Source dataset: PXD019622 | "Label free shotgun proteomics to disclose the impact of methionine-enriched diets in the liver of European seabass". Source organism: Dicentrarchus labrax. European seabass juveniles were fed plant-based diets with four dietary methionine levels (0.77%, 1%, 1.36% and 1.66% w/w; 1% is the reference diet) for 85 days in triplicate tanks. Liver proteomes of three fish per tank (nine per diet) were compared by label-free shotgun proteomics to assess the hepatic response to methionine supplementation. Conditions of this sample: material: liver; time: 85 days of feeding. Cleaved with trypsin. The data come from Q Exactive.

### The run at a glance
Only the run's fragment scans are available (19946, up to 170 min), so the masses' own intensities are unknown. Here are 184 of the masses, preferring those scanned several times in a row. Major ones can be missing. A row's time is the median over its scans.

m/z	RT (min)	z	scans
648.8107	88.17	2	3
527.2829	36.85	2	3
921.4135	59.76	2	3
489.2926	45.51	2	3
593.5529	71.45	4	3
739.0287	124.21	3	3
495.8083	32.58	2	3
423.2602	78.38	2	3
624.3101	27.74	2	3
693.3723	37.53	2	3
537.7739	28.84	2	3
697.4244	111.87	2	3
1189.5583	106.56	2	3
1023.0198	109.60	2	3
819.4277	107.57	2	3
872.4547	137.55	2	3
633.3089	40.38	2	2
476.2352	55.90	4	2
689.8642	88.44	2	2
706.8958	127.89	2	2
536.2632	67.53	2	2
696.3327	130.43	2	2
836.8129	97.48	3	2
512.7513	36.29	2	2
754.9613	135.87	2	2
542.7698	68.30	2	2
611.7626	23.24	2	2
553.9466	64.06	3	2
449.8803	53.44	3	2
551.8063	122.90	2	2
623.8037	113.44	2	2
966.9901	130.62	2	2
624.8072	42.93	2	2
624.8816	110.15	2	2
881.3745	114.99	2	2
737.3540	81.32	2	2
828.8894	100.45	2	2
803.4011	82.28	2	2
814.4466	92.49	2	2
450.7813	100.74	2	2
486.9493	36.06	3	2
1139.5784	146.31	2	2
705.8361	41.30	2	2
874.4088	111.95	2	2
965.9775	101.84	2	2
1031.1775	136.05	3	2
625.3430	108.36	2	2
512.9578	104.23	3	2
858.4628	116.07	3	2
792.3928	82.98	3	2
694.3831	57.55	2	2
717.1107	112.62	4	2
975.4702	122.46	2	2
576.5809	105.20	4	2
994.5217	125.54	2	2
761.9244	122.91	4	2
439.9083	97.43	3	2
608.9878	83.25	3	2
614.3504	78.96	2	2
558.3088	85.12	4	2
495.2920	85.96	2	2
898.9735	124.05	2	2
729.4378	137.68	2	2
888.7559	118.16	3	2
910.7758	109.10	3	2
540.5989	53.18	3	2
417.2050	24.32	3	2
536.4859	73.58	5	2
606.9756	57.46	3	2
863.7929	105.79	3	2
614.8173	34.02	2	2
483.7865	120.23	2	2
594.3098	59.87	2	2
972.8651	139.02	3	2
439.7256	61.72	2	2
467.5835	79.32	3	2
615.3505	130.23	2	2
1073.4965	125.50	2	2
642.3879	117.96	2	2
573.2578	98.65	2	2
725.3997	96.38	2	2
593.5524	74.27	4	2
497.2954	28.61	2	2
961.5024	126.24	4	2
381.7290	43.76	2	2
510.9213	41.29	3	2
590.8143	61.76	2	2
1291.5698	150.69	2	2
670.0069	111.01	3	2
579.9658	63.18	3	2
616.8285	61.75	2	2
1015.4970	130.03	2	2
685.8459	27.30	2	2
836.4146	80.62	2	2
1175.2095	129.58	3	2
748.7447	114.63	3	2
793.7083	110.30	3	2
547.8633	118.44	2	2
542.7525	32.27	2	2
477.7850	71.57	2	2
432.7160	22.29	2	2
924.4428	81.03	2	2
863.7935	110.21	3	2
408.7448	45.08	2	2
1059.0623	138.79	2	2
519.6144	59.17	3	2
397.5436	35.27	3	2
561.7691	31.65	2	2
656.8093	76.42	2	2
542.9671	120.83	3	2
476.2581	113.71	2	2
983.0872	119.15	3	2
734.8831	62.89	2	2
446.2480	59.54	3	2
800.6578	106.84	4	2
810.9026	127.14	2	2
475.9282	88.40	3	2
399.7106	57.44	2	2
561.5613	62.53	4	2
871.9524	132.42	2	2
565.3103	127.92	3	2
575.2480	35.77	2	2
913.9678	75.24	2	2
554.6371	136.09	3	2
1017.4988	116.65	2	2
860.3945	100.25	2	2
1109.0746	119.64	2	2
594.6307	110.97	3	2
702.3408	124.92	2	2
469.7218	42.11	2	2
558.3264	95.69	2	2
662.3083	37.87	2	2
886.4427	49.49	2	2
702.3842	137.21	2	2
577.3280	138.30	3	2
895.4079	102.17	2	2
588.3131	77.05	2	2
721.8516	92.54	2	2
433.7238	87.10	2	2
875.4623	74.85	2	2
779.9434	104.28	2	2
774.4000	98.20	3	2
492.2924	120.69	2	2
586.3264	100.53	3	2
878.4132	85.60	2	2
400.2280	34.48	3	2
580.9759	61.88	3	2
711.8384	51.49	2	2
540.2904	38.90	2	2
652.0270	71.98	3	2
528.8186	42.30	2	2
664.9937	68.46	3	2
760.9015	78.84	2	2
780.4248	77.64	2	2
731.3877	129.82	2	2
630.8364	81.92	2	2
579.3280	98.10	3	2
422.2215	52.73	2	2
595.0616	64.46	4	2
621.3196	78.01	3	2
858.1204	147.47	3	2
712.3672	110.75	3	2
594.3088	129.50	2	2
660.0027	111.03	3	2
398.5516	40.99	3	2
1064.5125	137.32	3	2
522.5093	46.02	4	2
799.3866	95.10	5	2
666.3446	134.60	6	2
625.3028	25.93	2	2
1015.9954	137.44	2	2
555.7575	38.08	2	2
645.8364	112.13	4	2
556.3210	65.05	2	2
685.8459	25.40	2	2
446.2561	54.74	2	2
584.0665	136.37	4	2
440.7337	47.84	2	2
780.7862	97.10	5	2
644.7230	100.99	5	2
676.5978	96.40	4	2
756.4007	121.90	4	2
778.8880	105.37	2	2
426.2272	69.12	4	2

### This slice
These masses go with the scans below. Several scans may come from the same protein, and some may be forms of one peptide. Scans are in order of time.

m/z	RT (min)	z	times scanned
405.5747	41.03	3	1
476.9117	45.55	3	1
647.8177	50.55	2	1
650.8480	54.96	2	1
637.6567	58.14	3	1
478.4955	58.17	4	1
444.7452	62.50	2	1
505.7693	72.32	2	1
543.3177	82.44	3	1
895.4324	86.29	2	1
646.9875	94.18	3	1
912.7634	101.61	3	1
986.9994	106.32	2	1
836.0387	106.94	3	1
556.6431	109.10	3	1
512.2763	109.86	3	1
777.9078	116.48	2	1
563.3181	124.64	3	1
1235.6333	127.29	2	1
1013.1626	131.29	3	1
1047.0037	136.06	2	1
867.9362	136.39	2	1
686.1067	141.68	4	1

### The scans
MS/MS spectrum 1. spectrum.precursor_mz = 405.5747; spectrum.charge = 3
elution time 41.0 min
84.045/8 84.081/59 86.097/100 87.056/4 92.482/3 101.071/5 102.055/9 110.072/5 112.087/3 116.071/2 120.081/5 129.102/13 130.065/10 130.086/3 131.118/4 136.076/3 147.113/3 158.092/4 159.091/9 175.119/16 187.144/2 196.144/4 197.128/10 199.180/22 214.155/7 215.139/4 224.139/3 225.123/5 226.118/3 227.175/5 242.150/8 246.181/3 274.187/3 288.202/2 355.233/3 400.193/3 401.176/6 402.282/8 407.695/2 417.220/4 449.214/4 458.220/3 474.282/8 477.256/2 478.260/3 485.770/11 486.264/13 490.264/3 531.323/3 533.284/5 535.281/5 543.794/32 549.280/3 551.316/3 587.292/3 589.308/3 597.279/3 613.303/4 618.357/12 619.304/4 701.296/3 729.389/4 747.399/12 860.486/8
Hits:
1. LLQLESEVRK, 0.80
2. LQLLESQKQK, 0.15
From: 3-keto-steroid reductase/17-beta-hydroxysteroid dehydrogenase 7 (hsd17b7, A0A8C4HDY4), if the peptide is right
Identified fragments, taking the likeliest candidate: Imm-L/I = 86.097, Imm-K-NH3 = 84.081, a2 = 199.180, y8-NH3++ = 486.264, y1-H2O = 129.102, y5 = 618.357, y6 = 747.399, y8-H2O++ = 485.770, Imm-E = 102.055, y3 = 402.282, y7 = 860.486, Imm-E-H2O = 84.045, b2 = 227.175, Imm-Q = 101.071, y6-H2O = 729.389, y1 = 147.113, y1-NH3 = 130.086, Imm-R-NH3 = 112.087, b3 = 355.233, y4 = 531.323, y9++ = 551.316

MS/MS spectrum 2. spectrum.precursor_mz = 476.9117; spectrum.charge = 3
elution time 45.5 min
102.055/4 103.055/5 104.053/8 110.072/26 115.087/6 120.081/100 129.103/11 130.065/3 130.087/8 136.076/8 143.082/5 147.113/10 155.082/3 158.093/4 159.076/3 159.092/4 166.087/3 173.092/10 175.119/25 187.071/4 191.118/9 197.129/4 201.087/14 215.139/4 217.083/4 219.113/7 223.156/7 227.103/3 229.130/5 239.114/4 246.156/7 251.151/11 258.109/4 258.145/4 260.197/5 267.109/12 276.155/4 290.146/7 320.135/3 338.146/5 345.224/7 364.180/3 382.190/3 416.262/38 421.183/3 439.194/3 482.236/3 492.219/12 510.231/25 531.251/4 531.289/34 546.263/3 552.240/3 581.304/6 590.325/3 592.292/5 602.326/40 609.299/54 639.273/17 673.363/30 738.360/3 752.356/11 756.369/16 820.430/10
Hits:
1. HEATAVFAADAVAR, 0.99
From: 2-hydroxyacyl-CoA lyase 2 (A0A8C4EM05)
Identified fragments: Imm-F = 120.081, b6 = 609.299, y6 = 602.326, y4 = 416.262, y5 = 531.289, y7 = 673.363, Imm-H = 110.072, b5 = 510.231, y1 = 175.119, b7 = 756.369, EA internal = 201.087, b2 = 267.109, b5-H2O = 492.219, AT internal = 173.092, y8 = 820.430, FA-CO internal = 191.118, y3 = 345.224, y2 = 246.156, FA internal = 219.113, a6 = 581.304, AA-CO internal = 115.087, AA internal = 143.082, b12++ = 592.292, y2-NH3 = 229.130, b3 = 338.146, AAD internal = 258.109, Imm-E = 102.055, AD internal = 187.071, y1-NH3 = 158.093, a2 = 239.114, b4 = 439.194, a5 = 482.236, b4-H2O = 421.183, b7-H2O = 738.360, AD-CO internal = 159.076, AT-H2O internal = 155.082, b3-H2O = 320.135

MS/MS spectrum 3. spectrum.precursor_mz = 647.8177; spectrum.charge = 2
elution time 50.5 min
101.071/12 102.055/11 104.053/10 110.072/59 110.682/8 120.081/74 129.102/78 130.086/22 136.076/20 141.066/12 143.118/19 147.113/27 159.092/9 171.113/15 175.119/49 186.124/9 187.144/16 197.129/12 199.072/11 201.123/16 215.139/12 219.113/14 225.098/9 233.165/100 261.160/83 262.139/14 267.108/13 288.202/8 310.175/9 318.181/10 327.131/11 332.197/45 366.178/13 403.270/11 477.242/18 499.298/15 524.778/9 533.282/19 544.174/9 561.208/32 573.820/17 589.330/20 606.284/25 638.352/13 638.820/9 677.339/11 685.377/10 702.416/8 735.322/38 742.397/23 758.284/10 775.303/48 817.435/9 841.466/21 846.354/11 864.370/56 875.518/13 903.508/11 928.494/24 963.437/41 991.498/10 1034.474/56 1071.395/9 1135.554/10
Hits:
1. LFAVEEESNTR, 0.99
From: Serine/threonine-protein kinase TBK1 (tbk1, A0A8P4KRF8)
Identified fragments: a2 = 233.165, b2 = 261.160, Imm-F = 120.081, y7 = 864.370, y9 = 1034.474, y1 = 175.119, b3 = 332.197, y8 = 963.437, y6 = 735.322, y5 = 606.284, AV-CO internal = 143.118, y4 = 477.242, AV internal = 171.113, FA internal = 219.113, y7-H2O = 846.354, Imm-E = 102.055, FAV internal = 318.181

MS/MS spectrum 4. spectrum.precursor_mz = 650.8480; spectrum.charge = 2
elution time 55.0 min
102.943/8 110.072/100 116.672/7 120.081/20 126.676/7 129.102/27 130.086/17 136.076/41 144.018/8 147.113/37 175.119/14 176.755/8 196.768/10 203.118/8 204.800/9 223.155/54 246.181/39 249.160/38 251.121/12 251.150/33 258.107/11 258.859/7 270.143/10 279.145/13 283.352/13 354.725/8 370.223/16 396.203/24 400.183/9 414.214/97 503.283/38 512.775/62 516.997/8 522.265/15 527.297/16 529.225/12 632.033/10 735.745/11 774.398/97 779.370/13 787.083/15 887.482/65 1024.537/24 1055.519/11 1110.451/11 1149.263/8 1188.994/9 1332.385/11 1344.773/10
Hits:
1. YIHIGVDGAEVK, 0.99
From: Complement C3 (LOC127354389, A0A8C4HN87)
Identified fragments: Imm-H = 110.072, y8 = 774.398, b3 = 414.214, y9 = 887.482, y10++ = 512.775, IH-CO internal = 223.155, Imm-Y = 136.076, y2 = 246.181, a2 = 249.160, y5 = 503.283, y1 = 147.113, IH internal = 251.150, y1-H2O = 129.102, b3-H2O = 396.203, y10 = 1024.537, y1-NH3 = 130.086, b4 = 527.297, GAE internal = 258.107, b10 = 1055.519

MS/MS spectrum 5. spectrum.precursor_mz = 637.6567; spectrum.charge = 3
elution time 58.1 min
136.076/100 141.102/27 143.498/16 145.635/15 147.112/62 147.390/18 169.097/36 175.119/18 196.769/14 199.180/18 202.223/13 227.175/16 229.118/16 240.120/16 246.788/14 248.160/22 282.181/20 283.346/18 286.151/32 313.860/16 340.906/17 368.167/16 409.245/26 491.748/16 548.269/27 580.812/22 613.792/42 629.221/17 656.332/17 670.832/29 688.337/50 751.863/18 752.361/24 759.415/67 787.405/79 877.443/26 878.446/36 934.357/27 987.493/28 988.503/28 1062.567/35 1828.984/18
Hits:
1. ERPAYAVHGNMLYYVK, 0.99
From: Coatomer subunit alpha (copa, A0A8C4DT67)
Identified fragments: Imm-Y = 136.076, b7 = 787.405, a7 = 759.415, y1 = 147.112, b6 = 688.337, b11++ = 613.792, b2 = 286.151, y8 isotope = 988.503, y8 = 987.493, b10++ = 548.269, y3 = 409.245, b13++ isotope = 752.361, b13++ = 751.863

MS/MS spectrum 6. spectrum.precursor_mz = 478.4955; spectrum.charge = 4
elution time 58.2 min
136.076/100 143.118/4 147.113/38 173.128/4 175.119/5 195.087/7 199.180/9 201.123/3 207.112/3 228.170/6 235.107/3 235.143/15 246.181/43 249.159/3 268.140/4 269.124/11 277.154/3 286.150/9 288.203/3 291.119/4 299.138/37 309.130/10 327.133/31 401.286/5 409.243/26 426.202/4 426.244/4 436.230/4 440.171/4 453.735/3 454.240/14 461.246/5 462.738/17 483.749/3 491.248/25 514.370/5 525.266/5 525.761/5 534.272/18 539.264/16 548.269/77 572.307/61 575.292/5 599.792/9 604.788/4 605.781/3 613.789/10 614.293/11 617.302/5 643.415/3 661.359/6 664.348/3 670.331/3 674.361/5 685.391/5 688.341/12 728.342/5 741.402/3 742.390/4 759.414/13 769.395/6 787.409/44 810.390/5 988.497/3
Same neutral mass as scan 5, in a different charge state and at about the same time. The peaks in common include that scan's b2, b6, b7, b10++, b11++, y1 and y3.
Hits:
1. ERPAYAVHGNMLYYVK, 0.99
From: Coatomer subunit alpha (copa, A0A8C4DT67)
Identified fragments: Imm-Y = 136.076, b10++ = 548.269, y4 = 572.307, b7 = 787.409, y2 = 246.181, y1 = 147.113, YY-CO internal = 299.138, YY internal = 327.133, y3 = 409.243, b9++ = 491.248, b8++ = 462.738, b10-H2O++ = 539.264, b4 = 454.240, a7 = 759.414, b6 = 688.341, b11++ isotope = 614.293, b2-NH3 = 269.124, HGN internal = 309.130, b11++ = 613.789, b2 = 286.150, HG internal = 195.087, b7-H2O = 769.395, y2-H2O = 228.170, b5 = 617.302, y5 = 685.391, b2-H2O = 268.140, a4 = 426.244, b11-H2O++ = 604.788, HGNM internal = 440.171, YYV internal = 426.202, b4-H2O = 436.230, b12++ = 670.331, LY-CO internal = 249.159, AY internal = 235.107, LY internal = 277.154, b8-H2O++ = 453.735, AY-CO internal = 207.112

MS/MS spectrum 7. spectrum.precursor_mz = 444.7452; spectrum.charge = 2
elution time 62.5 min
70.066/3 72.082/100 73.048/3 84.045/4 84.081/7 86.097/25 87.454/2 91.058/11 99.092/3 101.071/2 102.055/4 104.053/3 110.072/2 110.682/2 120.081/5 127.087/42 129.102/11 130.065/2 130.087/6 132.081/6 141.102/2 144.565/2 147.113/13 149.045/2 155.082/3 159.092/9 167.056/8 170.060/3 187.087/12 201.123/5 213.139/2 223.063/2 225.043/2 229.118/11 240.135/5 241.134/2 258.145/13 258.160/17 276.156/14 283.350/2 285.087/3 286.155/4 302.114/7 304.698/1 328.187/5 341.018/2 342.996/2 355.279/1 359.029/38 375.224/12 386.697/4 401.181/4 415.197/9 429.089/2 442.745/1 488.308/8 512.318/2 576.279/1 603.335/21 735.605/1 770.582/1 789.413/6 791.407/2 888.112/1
Hits:
1. VWDIVEK, 0.99
From: Complement C3 (LOC127354389, A0A8C4HN87)
Identified fragments: Imm-V = 72.082, Imm-L/I = 86.097, y5 = 603.335, a2 = 258.160, y2 = 276.156, y1 = 147.113, y2-H2O = 258.145, y3 = 375.224, y1-H2O = 129.102, DI internal = 229.118, Imm-W = 159.092, WDI internal = 415.197, y4 = 488.308, WD internal = 302.114, Imm-K-NH3 = 84.081, y6 = 789.413, y1-NH3 = 130.087, DI-CO internal = 201.123, DIV internal = 328.187, Imm-E-H2O = 84.045, y6-NH3++ = 386.697, Imm-E = 102.055, b2 = 286.155, b3 = 401.181

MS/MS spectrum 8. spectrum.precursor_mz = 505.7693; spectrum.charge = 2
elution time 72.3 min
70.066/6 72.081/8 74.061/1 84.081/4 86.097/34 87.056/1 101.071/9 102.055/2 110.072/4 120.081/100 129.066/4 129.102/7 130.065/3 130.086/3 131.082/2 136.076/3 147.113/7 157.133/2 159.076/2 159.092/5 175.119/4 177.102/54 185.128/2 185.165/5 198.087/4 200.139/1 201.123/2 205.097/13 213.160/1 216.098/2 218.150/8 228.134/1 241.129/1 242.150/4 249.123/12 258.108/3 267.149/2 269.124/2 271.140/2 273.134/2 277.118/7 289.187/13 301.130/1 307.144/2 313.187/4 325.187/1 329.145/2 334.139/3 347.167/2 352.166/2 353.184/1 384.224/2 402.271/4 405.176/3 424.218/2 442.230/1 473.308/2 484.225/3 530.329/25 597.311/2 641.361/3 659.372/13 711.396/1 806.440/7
Hits:
1. GFFEGAIAAK, 0.99
From: Coatomer subunit alpha (copa, A0A8C4DT67)
Identified fragments: Imm-F = 120.081, a2 = 177.102, Imm-L/I = 86.097, y6 = 530.329, y7 = 659.372, b2 = 205.097, y3 = 289.187, FE-CO internal = 249.123, y2 = 218.150, FE internal = 277.118, y1 = 147.113, y8 = 806.440, y1-H2O = 129.102, Imm-K-NH3 = 84.081, y4 = 402.271, GAI internal = 242.150, GAIA internal = 313.187, y1-NH3 = 130.086, FEG internal = 334.139, FEGA internal = 405.176, y7-H2O = 641.361, EGA internal = 258.108, AI-CO internal = 157.133, b3 = 352.166, y2-NH3 = 201.123, Imm-E = 102.055, AI internal = 185.128, y5 = 473.308, y2-H2O = 200.139
Probable co-eluting peptide: GASAINWTLIHGDR, 3+, precursor 504.26. Ions: b2 = 129.066, y1 = 175.119, b3 = 216.098, y3 = 347.167, y4 = 484.225, y5 = 597.311

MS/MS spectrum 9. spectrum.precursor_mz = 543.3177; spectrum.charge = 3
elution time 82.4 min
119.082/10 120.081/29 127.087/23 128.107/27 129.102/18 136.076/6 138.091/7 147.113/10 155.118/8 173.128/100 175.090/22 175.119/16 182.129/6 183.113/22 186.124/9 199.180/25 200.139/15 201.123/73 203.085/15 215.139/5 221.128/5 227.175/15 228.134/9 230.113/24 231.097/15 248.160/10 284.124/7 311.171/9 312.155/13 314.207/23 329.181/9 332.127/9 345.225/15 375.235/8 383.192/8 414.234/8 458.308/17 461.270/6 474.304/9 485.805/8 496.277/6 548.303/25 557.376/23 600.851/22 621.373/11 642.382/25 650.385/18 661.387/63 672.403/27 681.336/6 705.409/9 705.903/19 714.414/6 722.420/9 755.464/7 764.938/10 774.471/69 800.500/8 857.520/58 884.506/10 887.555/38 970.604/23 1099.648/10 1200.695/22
Hits:
1. VTQVTEIGKDVIGLR, 0.99
From: Coatomer subunit alpha (copa, A0A8C4DT67)
Identified fragments: a2 = 173.128, b2 = 201.123, y8 = 857.520, y6 = 672.403, TQ internal = 230.113, y9 = 970.604, y5 = 557.376, b2-H2O = 183.113, y11++ = 600.851, y11 = 1200.695, y13-NH3++ = 705.903, y12++ = 650.385, y4 = 458.308, y1 = 175.119, TE internal = 231.097, QV-CO internal = 200.139, y3 = 345.225, b3-NH3 = 312.155, y14++ = 764.938, y10 = 1099.648, b3 = 329.181, QV internal = 228.134, b3-H2O = 311.171, GK internal = 186.124, y13-H2O++ = 705.409, y7 = 800.500, y9++ = 485.805, IGKD internal = 414.234, y13++ = 714.414
Probable co-eluting peptide: AMELPADVIK, 2+, precursor 543.80. Ions: y1 = 147.113, b2 = 203.085, b3 = 332.127, y6 = 642.382, y7 = 755.464, y8 = 884.506

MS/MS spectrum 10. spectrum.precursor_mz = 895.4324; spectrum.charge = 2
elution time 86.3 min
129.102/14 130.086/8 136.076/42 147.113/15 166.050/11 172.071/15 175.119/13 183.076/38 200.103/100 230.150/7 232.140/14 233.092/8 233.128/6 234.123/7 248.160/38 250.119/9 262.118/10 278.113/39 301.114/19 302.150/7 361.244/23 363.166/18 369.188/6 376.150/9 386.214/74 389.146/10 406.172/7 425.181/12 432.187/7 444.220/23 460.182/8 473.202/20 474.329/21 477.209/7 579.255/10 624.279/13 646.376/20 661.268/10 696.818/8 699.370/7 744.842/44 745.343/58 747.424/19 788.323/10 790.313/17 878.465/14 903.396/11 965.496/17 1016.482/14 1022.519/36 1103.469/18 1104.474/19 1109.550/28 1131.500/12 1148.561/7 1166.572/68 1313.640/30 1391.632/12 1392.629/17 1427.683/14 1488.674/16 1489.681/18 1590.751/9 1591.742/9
Hits:
1. AQYNFGSGSMTGDIITK, 0.90
From: Desmoglein 2 (LOC127373473, A0A8C4NTE9)
Identified fragments: b2 = 200.103, y12 = 1166.572, Imm-Y = 136.076, YN internal = 278.113, y2 = 248.160, b2-NH3 = 183.076, y10 = 1022.519, y13 = 1313.640, y11 = 1109.550, y3 = 361.244, y4 = 474.329, y6 = 646.376, y7 = 747.424, b3 = 363.166, y9 = 965.496, y1 = 147.113, y8 = 878.465, y1-H2O = 129.102, y14 = 1427.683, b5 = 624.279, YNF internal = 425.181, NF internal = 262.118, y15 isotope = 1591.742, YN-CO internal = 250.119, y15 = 1590.751, y1-NH3 = 130.086, b4-NH3 = 460.182, y2-H2O = 230.150, b4 = 477.209, QYN internal = 406.172, y12-H2O = 1148.561, NF-CO internal = 234.123

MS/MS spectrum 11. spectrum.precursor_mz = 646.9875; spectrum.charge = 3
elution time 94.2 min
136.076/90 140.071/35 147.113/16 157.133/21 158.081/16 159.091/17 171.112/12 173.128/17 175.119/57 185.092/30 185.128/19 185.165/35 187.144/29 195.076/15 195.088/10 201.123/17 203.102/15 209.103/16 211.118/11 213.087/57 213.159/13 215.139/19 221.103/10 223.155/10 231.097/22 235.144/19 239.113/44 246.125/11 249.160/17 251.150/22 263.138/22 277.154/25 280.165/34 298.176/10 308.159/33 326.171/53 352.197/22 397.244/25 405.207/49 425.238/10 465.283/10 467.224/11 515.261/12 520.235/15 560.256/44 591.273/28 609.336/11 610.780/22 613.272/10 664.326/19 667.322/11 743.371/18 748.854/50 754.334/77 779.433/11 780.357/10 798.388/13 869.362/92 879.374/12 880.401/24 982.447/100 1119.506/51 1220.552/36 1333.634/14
Hits:
1. ETLVYLTHLDYADTER, 0.99
From: Exportin-1 (xpo1a, A0A8C4DWC6)
Identified fragments: y8 = 982.447, y7 = 869.362, Imm-Y = 136.076, y6 = 754.334, y1 = 175.119, b2-H2O = 213.087, b3-H2O = 326.171, y9 = 1119.506, y12++ = 748.854, y3 = 405.207, TH internal = 239.113, y9++ = 560.256, y10 = 1220.552, LV-CO internal = 185.165, TL-CO internal = 187.144, y5 = 591.273, YL internal = 277.154, b2 = 231.097, VY internal = 263.138, y10++ = 610.780, LTH internal = 352.197, HL internal = 251.150, VY-CO internal = 235.144, TL internal = 215.139, YL-CO internal = 249.160, a2 = 203.102, y4 = 520.235, y11 = 1333.634, LV internal = 213.159, y13++ = 798.388, YLTH internal = 515.261, y11++ = 667.322, TH-CO internal = 211.118, THLD internal = 467.224, b4-H2O = 425.238, HL-CO internal = 223.155, LTHL internal = 465.283, TH-H2O internal = 221.103

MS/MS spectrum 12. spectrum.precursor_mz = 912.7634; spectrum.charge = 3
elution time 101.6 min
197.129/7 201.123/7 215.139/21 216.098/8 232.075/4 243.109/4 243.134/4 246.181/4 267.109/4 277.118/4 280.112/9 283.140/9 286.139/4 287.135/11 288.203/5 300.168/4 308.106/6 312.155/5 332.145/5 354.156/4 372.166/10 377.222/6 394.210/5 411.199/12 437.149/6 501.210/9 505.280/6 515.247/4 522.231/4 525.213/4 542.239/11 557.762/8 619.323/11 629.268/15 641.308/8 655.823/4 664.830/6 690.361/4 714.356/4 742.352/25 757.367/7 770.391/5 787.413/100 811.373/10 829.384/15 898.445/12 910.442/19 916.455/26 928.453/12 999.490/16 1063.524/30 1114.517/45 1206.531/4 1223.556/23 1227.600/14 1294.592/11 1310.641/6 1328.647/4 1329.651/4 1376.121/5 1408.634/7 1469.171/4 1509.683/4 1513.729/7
Hits:
1. AYHEQLSVADITNAC[Carbamidomethyl]FEPANQMVK, 0.99
From: Tubulin alpha chain (LOC127365460, A0A8P4KJH2)
Identified fragments: y7 = 787.413, b10 = 1114.517, y9 = 1063.524, y8 = 916.455, b6 = 742.352, y10 = 1223.556, IT internal = 215.139, b8-H2O = 910.442, b9 = 999.490, b5 = 629.268, b7 = 829.384, b11 = 1227.600, y8-H2O = 898.445, PANQ internal = 411.199, b8 = 928.453, y5 = 619.323, PANQM internal = 542.239, y11 = 1294.592, TNA internal = 287.135, b3 = 372.166, b7-H2O = 811.373, C[Carbamidomethyl]F-CO internal = 280.112, b4 = 501.210, PAN internal = 283.140, PANQMV internal = 641.308, TN internal = 216.098, b10++ = 557.762, b14++ = 757.367, y12 = 1408.634, b14 = 1513.729, LS internal = 201.123, IT-H2O internal = 197.129, C[Carbamidomethyl]F internal = 308.106, y3 = 377.222, C[Carbamidomethyl]FE internal = 437.149, b12++ = 664.830, b12-H2O = 1310.641, y4 = 505.280, y7-NH3 = 770.391, y7++ = 394.210, FE internal = 277.118, VAD internal = 286.139, y6 = 690.361, a6 = 714.356, y2 = 246.181, y10-NH3 = 1206.531, b12-H2O++ = 655.823, y13 = 1509.683, b3-H2O = 354.156, b12 isotope = 1329.651, b12 = 1328.647, AC[Carbamidomethyl] internal = 232.075, HE internal = 267.109, NQ internal = 243.109

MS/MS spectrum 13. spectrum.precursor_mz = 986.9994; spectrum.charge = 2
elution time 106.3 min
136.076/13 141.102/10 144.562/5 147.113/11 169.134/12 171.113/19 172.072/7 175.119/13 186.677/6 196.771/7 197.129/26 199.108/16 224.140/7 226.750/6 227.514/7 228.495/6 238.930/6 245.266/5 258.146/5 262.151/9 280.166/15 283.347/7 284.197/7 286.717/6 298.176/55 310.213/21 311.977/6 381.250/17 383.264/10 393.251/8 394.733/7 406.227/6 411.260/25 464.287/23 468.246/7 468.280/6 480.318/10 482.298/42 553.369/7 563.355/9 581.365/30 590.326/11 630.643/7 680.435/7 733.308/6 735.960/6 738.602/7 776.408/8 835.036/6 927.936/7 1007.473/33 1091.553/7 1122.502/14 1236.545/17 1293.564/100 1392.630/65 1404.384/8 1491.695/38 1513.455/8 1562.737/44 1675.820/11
Hits:
1. TPVIAVVGNDAC[Carbamidomethyl]WSQISR, 0.99
From: 2-hydroxyacyl-CoA lyase 2 (A0A8C4EM05)
Identified fragments: y11 = 1293.564, y12 = 1392.630, b3 = 298.176, y14 = 1562.737, b5 = 482.298, y13 = 1491.695, y8 = 1007.473, b6 = 581.365, PV internal = 197.129, b4 = 411.260, b5-H2O = 464.287, PVI internal = 310.213, a2 = 171.113, y10 = 1236.545, PVIA internal = 381.250, b2 = 199.108, b3-H2O = 280.166, y9 = 1122.502, y1 = 175.119, PV-CO internal = 169.134, y15 = 1675.820, y5 = 590.326, PVIAV internal = 480.318, a4 = 383.264, b6-H2O = 563.355, y2 = 262.151, y6 = 776.408, b4-H2O = 393.251, a6 = 553.369, b7 = 680.435, GN internal = 172.072, VIA internal = 284.197

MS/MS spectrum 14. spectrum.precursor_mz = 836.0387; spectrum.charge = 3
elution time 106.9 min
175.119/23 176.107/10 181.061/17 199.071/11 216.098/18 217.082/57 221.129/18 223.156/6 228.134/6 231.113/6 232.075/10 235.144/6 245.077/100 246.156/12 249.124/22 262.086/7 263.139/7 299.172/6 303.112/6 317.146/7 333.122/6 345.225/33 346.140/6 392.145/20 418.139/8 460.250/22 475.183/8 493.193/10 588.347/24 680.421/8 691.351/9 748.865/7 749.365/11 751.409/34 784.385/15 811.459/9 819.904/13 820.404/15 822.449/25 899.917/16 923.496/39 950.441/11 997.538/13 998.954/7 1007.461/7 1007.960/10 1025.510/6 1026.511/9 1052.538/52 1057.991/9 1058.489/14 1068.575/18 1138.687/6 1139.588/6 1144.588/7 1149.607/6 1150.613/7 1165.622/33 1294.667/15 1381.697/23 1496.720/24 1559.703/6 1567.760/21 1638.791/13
Hits:
1. DEFTNTC[Carbamidomethyl]AADSEIETAYKDVAR, 0.99
From: Chloride intracellular channel protein (clic5b, A0A8P4KMX3)
Identified fragments: b2 = 245.077, a2 = 217.082, y9 = 1052.538, y8 = 923.496, y6 = 751.409, y10 = 1165.622, y3 = 345.225, y7 = 822.449, y5 = 588.347, y13 = 1496.720, y1 = 175.119, y12 = 1381.697, FT internal = 249.124, y4 = 460.250, y14 = 1567.760, b3 = 392.145, TN internal = 216.098, FT-CO internal = 221.129, y16++ = 899.917, y11 = 1294.667, y15++ isotope = 820.404, y14++ = 784.385, y19++ isotope = 1058.489, y15 = 1638.791, y15++ = 819.904, y2 = 246.156, y17++ = 950.441, y13++ isotope = 749.365, C[Carbamidomethyl]A internal = 232.075, y18++ isotope = 1007.960, b4 = 493.193, y19++ = 1057.991, y12++ = 691.351, C[Carbamidomethyl]AAD internal = 418.139, b4-H2O = 475.183, TNT internal = 317.146, TC[Carbamidomethyl] internal = 262.086, y18++ = 1007.461, y13++ = 748.865, y18-NH3++ = 998.954, C[Carbamidomethyl]AA internal = 303.112, FT-H2O internal = 231.113, TC[Carbamidomethyl]A internal = 333.122

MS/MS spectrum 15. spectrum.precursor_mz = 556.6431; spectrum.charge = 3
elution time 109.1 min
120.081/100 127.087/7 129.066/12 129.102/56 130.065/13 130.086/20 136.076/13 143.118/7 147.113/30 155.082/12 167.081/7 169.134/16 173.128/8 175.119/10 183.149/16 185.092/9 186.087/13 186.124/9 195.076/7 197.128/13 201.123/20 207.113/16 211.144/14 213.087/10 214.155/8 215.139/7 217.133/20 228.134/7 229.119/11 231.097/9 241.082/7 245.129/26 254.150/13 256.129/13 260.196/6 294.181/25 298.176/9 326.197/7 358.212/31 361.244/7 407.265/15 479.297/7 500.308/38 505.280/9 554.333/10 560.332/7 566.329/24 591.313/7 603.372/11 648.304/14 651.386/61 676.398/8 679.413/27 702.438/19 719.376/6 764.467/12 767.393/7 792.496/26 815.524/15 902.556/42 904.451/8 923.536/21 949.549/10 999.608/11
Hits:
1. VKDTFQGQLPFLFK, 0.99
From: Mannose-6-phosphate isomerase (mpi, A0A8C4DFI7)
Identified fragments: Imm-F = 120.081, y5 = 651.386, y1-H2O = 129.102, LPF internal = 358.212, y1 = 147.113, y2 = 294.181, y1-NH3 = 130.086, y3 = 407.265, b2-NH3 = 211.144, y6 = 764.467, y4 = 554.333, y8 = 949.549, PFLF internal = 505.280, b8 = 904.451, y5++ = 326.197, b5 = 591.313, b6 = 719.376

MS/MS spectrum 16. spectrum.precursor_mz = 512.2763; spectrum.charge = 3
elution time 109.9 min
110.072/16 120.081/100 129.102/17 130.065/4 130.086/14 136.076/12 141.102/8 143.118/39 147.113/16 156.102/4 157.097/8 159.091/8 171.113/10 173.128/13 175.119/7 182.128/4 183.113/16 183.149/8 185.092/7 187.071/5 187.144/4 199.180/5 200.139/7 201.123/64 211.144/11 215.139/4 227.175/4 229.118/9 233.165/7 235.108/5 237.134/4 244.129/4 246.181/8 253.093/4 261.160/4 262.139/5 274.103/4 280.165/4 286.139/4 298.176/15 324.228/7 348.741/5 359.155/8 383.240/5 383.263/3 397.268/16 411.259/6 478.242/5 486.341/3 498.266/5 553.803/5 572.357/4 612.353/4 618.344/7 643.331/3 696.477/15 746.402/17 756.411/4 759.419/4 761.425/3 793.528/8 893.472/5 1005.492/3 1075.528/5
Hits:
1. GISGVDLFGASDAVVK, 0.90
From: Coatomer subunit alpha (copa, A0A8C4DT67)
Identified fragments: Imm-F = 120.081, a2 = 143.118, y1-H2O = 129.102, y8 = 746.402, y1 = 147.113, y1-NH3 = 130.086, y3++ = 173.128, b2 = 171.113, y2 = 246.181, SGVD internal = 359.155, y6 = 618.344, y9 = 893.472, SGV internal = 244.129, DAV internal = 286.139, ASD internal = 274.103

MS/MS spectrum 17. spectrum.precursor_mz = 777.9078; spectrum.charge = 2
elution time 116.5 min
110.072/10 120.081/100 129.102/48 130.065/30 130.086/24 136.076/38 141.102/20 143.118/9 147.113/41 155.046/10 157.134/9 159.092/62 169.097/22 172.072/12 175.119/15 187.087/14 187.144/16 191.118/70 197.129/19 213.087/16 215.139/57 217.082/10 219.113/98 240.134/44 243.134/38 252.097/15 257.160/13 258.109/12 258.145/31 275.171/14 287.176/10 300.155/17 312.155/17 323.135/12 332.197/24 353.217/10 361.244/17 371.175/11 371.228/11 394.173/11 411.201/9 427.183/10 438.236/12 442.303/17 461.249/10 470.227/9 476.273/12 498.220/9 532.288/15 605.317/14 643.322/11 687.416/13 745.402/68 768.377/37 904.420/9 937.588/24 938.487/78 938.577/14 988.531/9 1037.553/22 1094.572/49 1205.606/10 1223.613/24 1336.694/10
Hits:
1. AFLEGVGLYEDTLK, 0.99
From: RNA binding motif protein 12 (cpne1, A0A8P4FXE2)
Identified fragments: Imm-F = 120.081, b2 = 219.113, y8 = 938.487, a2 = 191.118, TL internal = 215.139, y10 = 1094.572, y1-H2O = 129.102, y1 = 147.113, LE internal = 243.134, Imm-Y = 136.076, y6 = 768.377, y1-NH3 = 130.086, b3 = 332.197, y11 = 1223.613, y9 = 1037.553, TL-H2O internal = 197.129, y3 = 361.244, LEG internal = 300.155, TL-CO internal = 187.144, y5 = 605.317, y4 = 476.273, y11-H2O = 1205.606, y12 = 1336.694, DT internal = 217.082

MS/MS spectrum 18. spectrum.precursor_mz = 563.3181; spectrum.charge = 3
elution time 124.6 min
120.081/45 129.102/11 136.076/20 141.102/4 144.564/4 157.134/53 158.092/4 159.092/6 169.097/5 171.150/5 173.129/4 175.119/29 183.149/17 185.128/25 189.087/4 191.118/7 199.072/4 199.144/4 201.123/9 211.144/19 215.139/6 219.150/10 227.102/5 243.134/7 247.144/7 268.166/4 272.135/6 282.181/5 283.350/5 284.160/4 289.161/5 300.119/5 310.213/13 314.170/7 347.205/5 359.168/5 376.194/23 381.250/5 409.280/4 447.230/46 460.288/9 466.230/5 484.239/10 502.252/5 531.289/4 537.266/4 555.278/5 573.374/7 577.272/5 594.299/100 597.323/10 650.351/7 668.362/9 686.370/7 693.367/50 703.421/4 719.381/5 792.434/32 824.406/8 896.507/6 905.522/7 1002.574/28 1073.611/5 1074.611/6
Hits:
1. ALESTIAPIVVFASNR, 0.99
From: RuvB-like helicase (ruvbl1, A0A8C4FBY2)
Identified fragments: y5 = 594.299, a2 = 157.134, y6 = 693.367, y4 = 447.230, Imm-F = 120.081, y7 = 792.434, y1 = 175.119, y9 = 1002.574, b2 = 185.128, y3 = 376.194, PI internal = 211.144, PI-CO internal = 183.149, PIV internal = 310.213, b5-H2O = 484.239, b6-H2O = 597.323, VF-CO internal = 219.150, b7-H2O = 668.362, b3 = 314.170, y8 = 905.522, b7 = 686.370, LE internal = 243.134, VF internal = 247.144, TI internal = 215.139, y2-NH3 = 272.135, y10 isotope = 1074.611, b9 = 896.507, APIV internal = 381.250, y10 = 1073.611, y5-NH3 = 577.272, VV-CO internal = 171.150, y2 = 289.161, AP internal = 169.097, IAP internal = 282.181, b5 = 502.252, y3-NH3 = 359.168, AP-CO internal = 141.102, y1-NH3 = 158.092, VV internal = 199.144, PIVV internal = 409.280, ST internal = 189.087

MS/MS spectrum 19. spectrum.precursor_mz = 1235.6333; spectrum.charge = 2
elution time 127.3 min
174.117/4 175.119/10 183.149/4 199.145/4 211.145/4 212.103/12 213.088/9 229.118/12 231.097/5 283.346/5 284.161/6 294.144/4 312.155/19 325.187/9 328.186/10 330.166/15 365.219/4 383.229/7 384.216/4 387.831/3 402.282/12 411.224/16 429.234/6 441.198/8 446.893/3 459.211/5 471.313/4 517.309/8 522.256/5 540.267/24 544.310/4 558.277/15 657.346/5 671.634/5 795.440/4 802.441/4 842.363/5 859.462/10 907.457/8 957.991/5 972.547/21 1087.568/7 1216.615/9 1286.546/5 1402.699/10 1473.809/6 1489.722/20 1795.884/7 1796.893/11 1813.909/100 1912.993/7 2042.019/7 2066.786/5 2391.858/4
Hits:
1. ETVVEVPNISWEDIGGLDDVKR, 0.90
From: Transitional endoplasmic reticulum ATPase (vcp, A0A8C4HW56)
Identified fragments: y16 = 1813.909, b5-H2O = 540.267, y9 = 972.547, y13 = 1489.722, b3-H2O = 312.155, b4-H2O = 411.224, b5 = 558.277, b3 = 330.166, y3 = 402.282, PN internal = 212.103, VE internal = 229.118, y16-NH3 = 1796.893, VVE internal = 328.186, y8 = 859.462, y1 = 175.119, y12 = 1402.699, PNI internal = 325.187, y11 = 1216.615, b2-H2O = 213.088, y16++ = 907.457, y4 = 517.309, y16-H2O = 1795.884, y18 = 2042.019, y10 = 1087.568, b4 = 429.234, b6 = 657.346, b2 = 231.097, y7 = 802.441, VV internal = 199.145

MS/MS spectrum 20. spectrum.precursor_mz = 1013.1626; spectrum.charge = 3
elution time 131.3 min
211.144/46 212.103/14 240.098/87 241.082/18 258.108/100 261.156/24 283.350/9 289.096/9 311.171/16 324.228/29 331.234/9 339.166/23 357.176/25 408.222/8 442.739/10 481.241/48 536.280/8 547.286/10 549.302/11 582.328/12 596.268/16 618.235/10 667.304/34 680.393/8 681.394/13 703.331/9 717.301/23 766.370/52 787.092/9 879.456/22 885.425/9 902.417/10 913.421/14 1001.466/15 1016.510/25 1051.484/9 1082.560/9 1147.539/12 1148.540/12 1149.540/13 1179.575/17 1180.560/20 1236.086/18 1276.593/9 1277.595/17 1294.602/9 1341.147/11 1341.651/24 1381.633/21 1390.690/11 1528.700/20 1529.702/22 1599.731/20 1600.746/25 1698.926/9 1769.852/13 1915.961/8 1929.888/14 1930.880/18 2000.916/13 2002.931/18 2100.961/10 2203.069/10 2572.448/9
Hits:
1. EQVPILGSNVAC[Carbamidomethyl]GLAFSDYHIVADGYGGK, 0.99
From: 2-hydroxyacyl-CoA lyase 2 (A0A8C4EM05)
Identified fragments: b2 = 258.108, b2-H2O = 240.098, y8 = 766.370, y5 = 481.241, PI internal = 211.144, y7 = 667.304, PIL internal = 324.228, y15 isotope = 1600.746, y10 = 1016.510, b3 = 357.176, y26++ isotope = 1341.651, y3 = 261.156, b3-H2O = 339.166, y9 = 879.456, y14 isotope = 1529.702, y13 = 1381.633, y15 = 1599.731, y14 = 1528.700, b2-NH3 = 241.082, y24++ = 1236.086, y18 isotope = 1930.880, y11 = 1179.575, y6 = 596.268, y18 = 1929.888, y17 = 1769.852, y19 = 2000.916, PILGSN internal = 582.328, y27++ = 1390.690, b5-H2O = 549.302, y26++ = 1341.147, y17++ = 885.425, y12 = 1294.602, y12-H2O = 1276.593, AC[Carbamidomethyl]G internal = 289.096, b6 = 680.393

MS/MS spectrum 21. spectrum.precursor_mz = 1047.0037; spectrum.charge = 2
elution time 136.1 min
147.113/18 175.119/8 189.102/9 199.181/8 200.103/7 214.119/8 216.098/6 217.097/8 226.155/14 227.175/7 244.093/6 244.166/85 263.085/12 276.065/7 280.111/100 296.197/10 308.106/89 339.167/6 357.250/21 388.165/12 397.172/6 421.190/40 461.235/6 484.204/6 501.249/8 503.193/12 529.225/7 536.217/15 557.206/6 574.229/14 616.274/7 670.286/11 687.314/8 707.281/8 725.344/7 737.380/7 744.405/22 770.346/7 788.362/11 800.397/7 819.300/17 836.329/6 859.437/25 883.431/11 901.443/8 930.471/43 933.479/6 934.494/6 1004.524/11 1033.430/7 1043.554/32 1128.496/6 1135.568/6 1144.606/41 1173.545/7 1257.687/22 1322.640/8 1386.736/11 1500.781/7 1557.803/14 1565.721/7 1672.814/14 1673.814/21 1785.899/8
Hits:
1. C[Carbamidomethyl]FLDGNELTLADC[Carbamidomethyl]NLLPK, 0.99
From: Chloride intracellular channel protein (clic5b, A0A8P4KMX3)
Identified fragments: a2 = 280.111, b2 = 308.106, y2 = 244.166, y8 = 930.471, y10 = 1144.606, b3 = 421.190, y9 = 1043.554, y7 = 859.437, y6 = 744.405, y11 = 1257.687, y15 isotope = 1673.814, y3 = 357.250, y1 = 147.113, b7-NH3 = 819.300, b4 = 536.217, y2-H2O = 226.155, y14 = 1557.803, y15 = 1672.814, DC[Carbamidomethyl]NL internal = 503.193, C[Carbamidomethyl]NL internal = 388.165, y12 = 1386.736, LL-CO internal = 199.181, y16 = 1785.899, C[Carbamidomethyl]NLL internal = 501.249, b6 = 707.281, y13 = 1500.781, LL internal = 227.175, DC[Carbamidomethyl] internal = 276.065, b9-NH3 = 1033.430, NE-CO internal = 216.098, b7 = 836.329, NE internal = 244.093

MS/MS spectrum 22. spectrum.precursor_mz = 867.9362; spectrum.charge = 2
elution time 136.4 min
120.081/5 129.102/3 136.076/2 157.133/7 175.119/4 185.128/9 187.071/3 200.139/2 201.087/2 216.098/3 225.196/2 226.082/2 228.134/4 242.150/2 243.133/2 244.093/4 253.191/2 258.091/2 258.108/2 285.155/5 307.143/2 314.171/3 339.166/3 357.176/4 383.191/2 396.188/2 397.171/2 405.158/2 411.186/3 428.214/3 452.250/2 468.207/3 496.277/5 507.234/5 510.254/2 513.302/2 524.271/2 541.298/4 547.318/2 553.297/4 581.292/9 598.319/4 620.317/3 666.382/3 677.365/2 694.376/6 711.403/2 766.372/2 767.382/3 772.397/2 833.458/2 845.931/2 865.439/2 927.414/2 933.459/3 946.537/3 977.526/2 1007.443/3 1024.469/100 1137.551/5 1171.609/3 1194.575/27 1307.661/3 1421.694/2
Hits:
1. ALENLGIPC[Carbamidomethyl]FLGGMSR, 0.99
From: 2-hydroxyacyl-CoA lyase 2 (A0A8C4EM05)
Identified fragments: y9 = 1024.469, y11 = 1194.575, b6-NH3 = 581.292, b2 = 185.128, a2 = 157.133, b7-NH3 = 694.376, y10 = 1137.551, Imm-F = 120.081, y5 = 507.234, NLG internal = 285.155, NL internal = 228.134, b6 = 598.319, b5 = 541.298, y1 = 175.119, EN internal = 244.093, LEN internal = 357.176, b4 = 428.214, LEN-H2O internal = 339.166, EN-CO internal = 216.098, y9-NH3 = 1007.443, y6 = 620.317, y12 = 1307.661, y7 = 767.382, b4-NH3 = 411.186, b3 = 314.171, EN-H2O internal = 226.082, y8 = 927.414, b7 = 711.403, LE internal = 243.133, NL-CO internal = 200.139, b5-NH3 = 524.271, PC[Carbamidomethyl]F internal = 405.158, a5 = 513.302, y13 = 1421.694, PC[Carbamidomethyl] internal = 258.091

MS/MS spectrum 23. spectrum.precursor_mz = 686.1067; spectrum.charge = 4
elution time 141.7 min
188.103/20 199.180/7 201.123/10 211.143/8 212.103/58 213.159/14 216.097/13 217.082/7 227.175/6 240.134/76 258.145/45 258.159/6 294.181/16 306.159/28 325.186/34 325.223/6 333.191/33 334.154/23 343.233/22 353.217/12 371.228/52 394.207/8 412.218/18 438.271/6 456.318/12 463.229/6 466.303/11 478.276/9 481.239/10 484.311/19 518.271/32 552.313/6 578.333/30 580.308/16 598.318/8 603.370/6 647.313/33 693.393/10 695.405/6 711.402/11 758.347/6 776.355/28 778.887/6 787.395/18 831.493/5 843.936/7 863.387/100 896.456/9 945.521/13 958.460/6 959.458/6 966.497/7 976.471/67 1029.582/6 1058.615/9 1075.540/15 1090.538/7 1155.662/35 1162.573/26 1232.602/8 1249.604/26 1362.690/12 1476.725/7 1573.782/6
Hits:
1. FWVLGAHPNLNLFAAGHDSGMIVFK, 0.60
From: Coatomer subunit alpha (copa, A0A8C4DT67), if the peptide is right
Identified fragments: a2 = 306.159, b2 = 334.154, y2 = 294.181, y8 = 896.456, y12 = 1232.602, y10 = 1090.538

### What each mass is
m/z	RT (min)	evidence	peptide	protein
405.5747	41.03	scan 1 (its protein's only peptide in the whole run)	LLQLESEVRK (uncertain)	hsd17b7, if the peptide is right (rests on one peptide)
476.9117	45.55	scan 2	HEATAVFAADAVAR	2-hydroxyacyl-CoA lyase 2 (A0A8C4EM05)
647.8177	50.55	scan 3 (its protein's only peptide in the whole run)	LFAVEEESNTR	tbk1 (rests on one peptide)
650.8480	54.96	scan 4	YIHIGVDGAEVK	Complement C3 (A0A8C4HN87)
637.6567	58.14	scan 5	ERPAYAVHGNMLYYVK	copa
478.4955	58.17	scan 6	ERPAYAVHGNMLYYVK	copa
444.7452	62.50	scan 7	VWDIVEK	Complement C3 (A0A8C4HN87)
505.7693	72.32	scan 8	GFFEGAIAAK	copa
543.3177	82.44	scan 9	VTQVTEIGKDVIGLR	copa
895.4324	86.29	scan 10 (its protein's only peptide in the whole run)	AQYNFGSGSMTGDIITK	Desmoglein 2 (A0A8C4NTE9) (rests on one peptide)
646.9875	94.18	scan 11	ETLVYLTHLDYADTER	xpo1a
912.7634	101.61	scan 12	AYHEQLSVADITNAC[Carbamidomethyl]FEPANQMVK	Tubulin alpha chain (A0A8P4KJH2)
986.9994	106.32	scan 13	TPVIAVVGNDAC[Carbamidomethyl]WSQISR	2-hydroxyacyl-CoA lyase 2 (A0A8C4EM05)
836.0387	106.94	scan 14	DEFTNTC[Carbamidomethyl]AADSEIETAYKDVAR	clic5b
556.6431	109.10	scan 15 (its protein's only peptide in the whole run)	VKDTFQGQLPFLFK	mpi (rests on one peptide)
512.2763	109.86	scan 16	GISGVDLFGASDAVVK	copa
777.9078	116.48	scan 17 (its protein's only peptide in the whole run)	AFLEGVGLYEDTLK	cpne1 (rests on one peptide)
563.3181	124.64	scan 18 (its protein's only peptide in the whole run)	ALESTIAPIVVFASNR	ruvbl1 (rests on one peptide)
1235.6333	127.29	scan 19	ETVVEVPNISWEDIGGLDDVKR	vcp
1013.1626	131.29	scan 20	EQVPILGSNVAC[Carbamidomethyl]GLAFSDYHIVADGYGGK	2-hydroxyacyl-CoA lyase 2 (A0A8C4EM05)
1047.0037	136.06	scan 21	C[Carbamidomethyl]FLDGNELTLADC[Carbamidomethyl]NLLPK	clic5b
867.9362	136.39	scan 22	ALENLGIPC[Carbamidomethyl]FLGGMSR	2-hydroxyacyl-CoA lyase 2 (A0A8C4EM05)
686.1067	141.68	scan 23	FWVLGAHPNLNLFAAGHDSGMIVFK (uncertain)	copa, if the peptide is right

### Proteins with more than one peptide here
- Scans 2, 13, 20 and 22: 4 peptides of 2-hydroxyacyl-CoA lyase 2 (A0A8C4EM05). These scans cover residues 97-110, 307-322 and 539-585 of its 632 residues.
- Scans 4 and 7: 2 peptides of Complement C3 (LOC127354389, A0A8C4HN87). These scans cover residues 453-464 and 603-609 of its 1641 residues.
- Scans 5, 6, 8, 9 and 16: 4 peptides of Coatomer subunit alpha (copa, A0A8C4DT67). These scans cover residues 183-198, 322-337, 816-825 and 1201-1215 of its 1222 residues. Scan 23 may belong here too.
- Scans 14 and 21: 2 peptides of Chloride intracellular channel protein (clic5b, A0A8P4KMX3). These scans cover residues 348-365 and 399-420 of its 424 residues.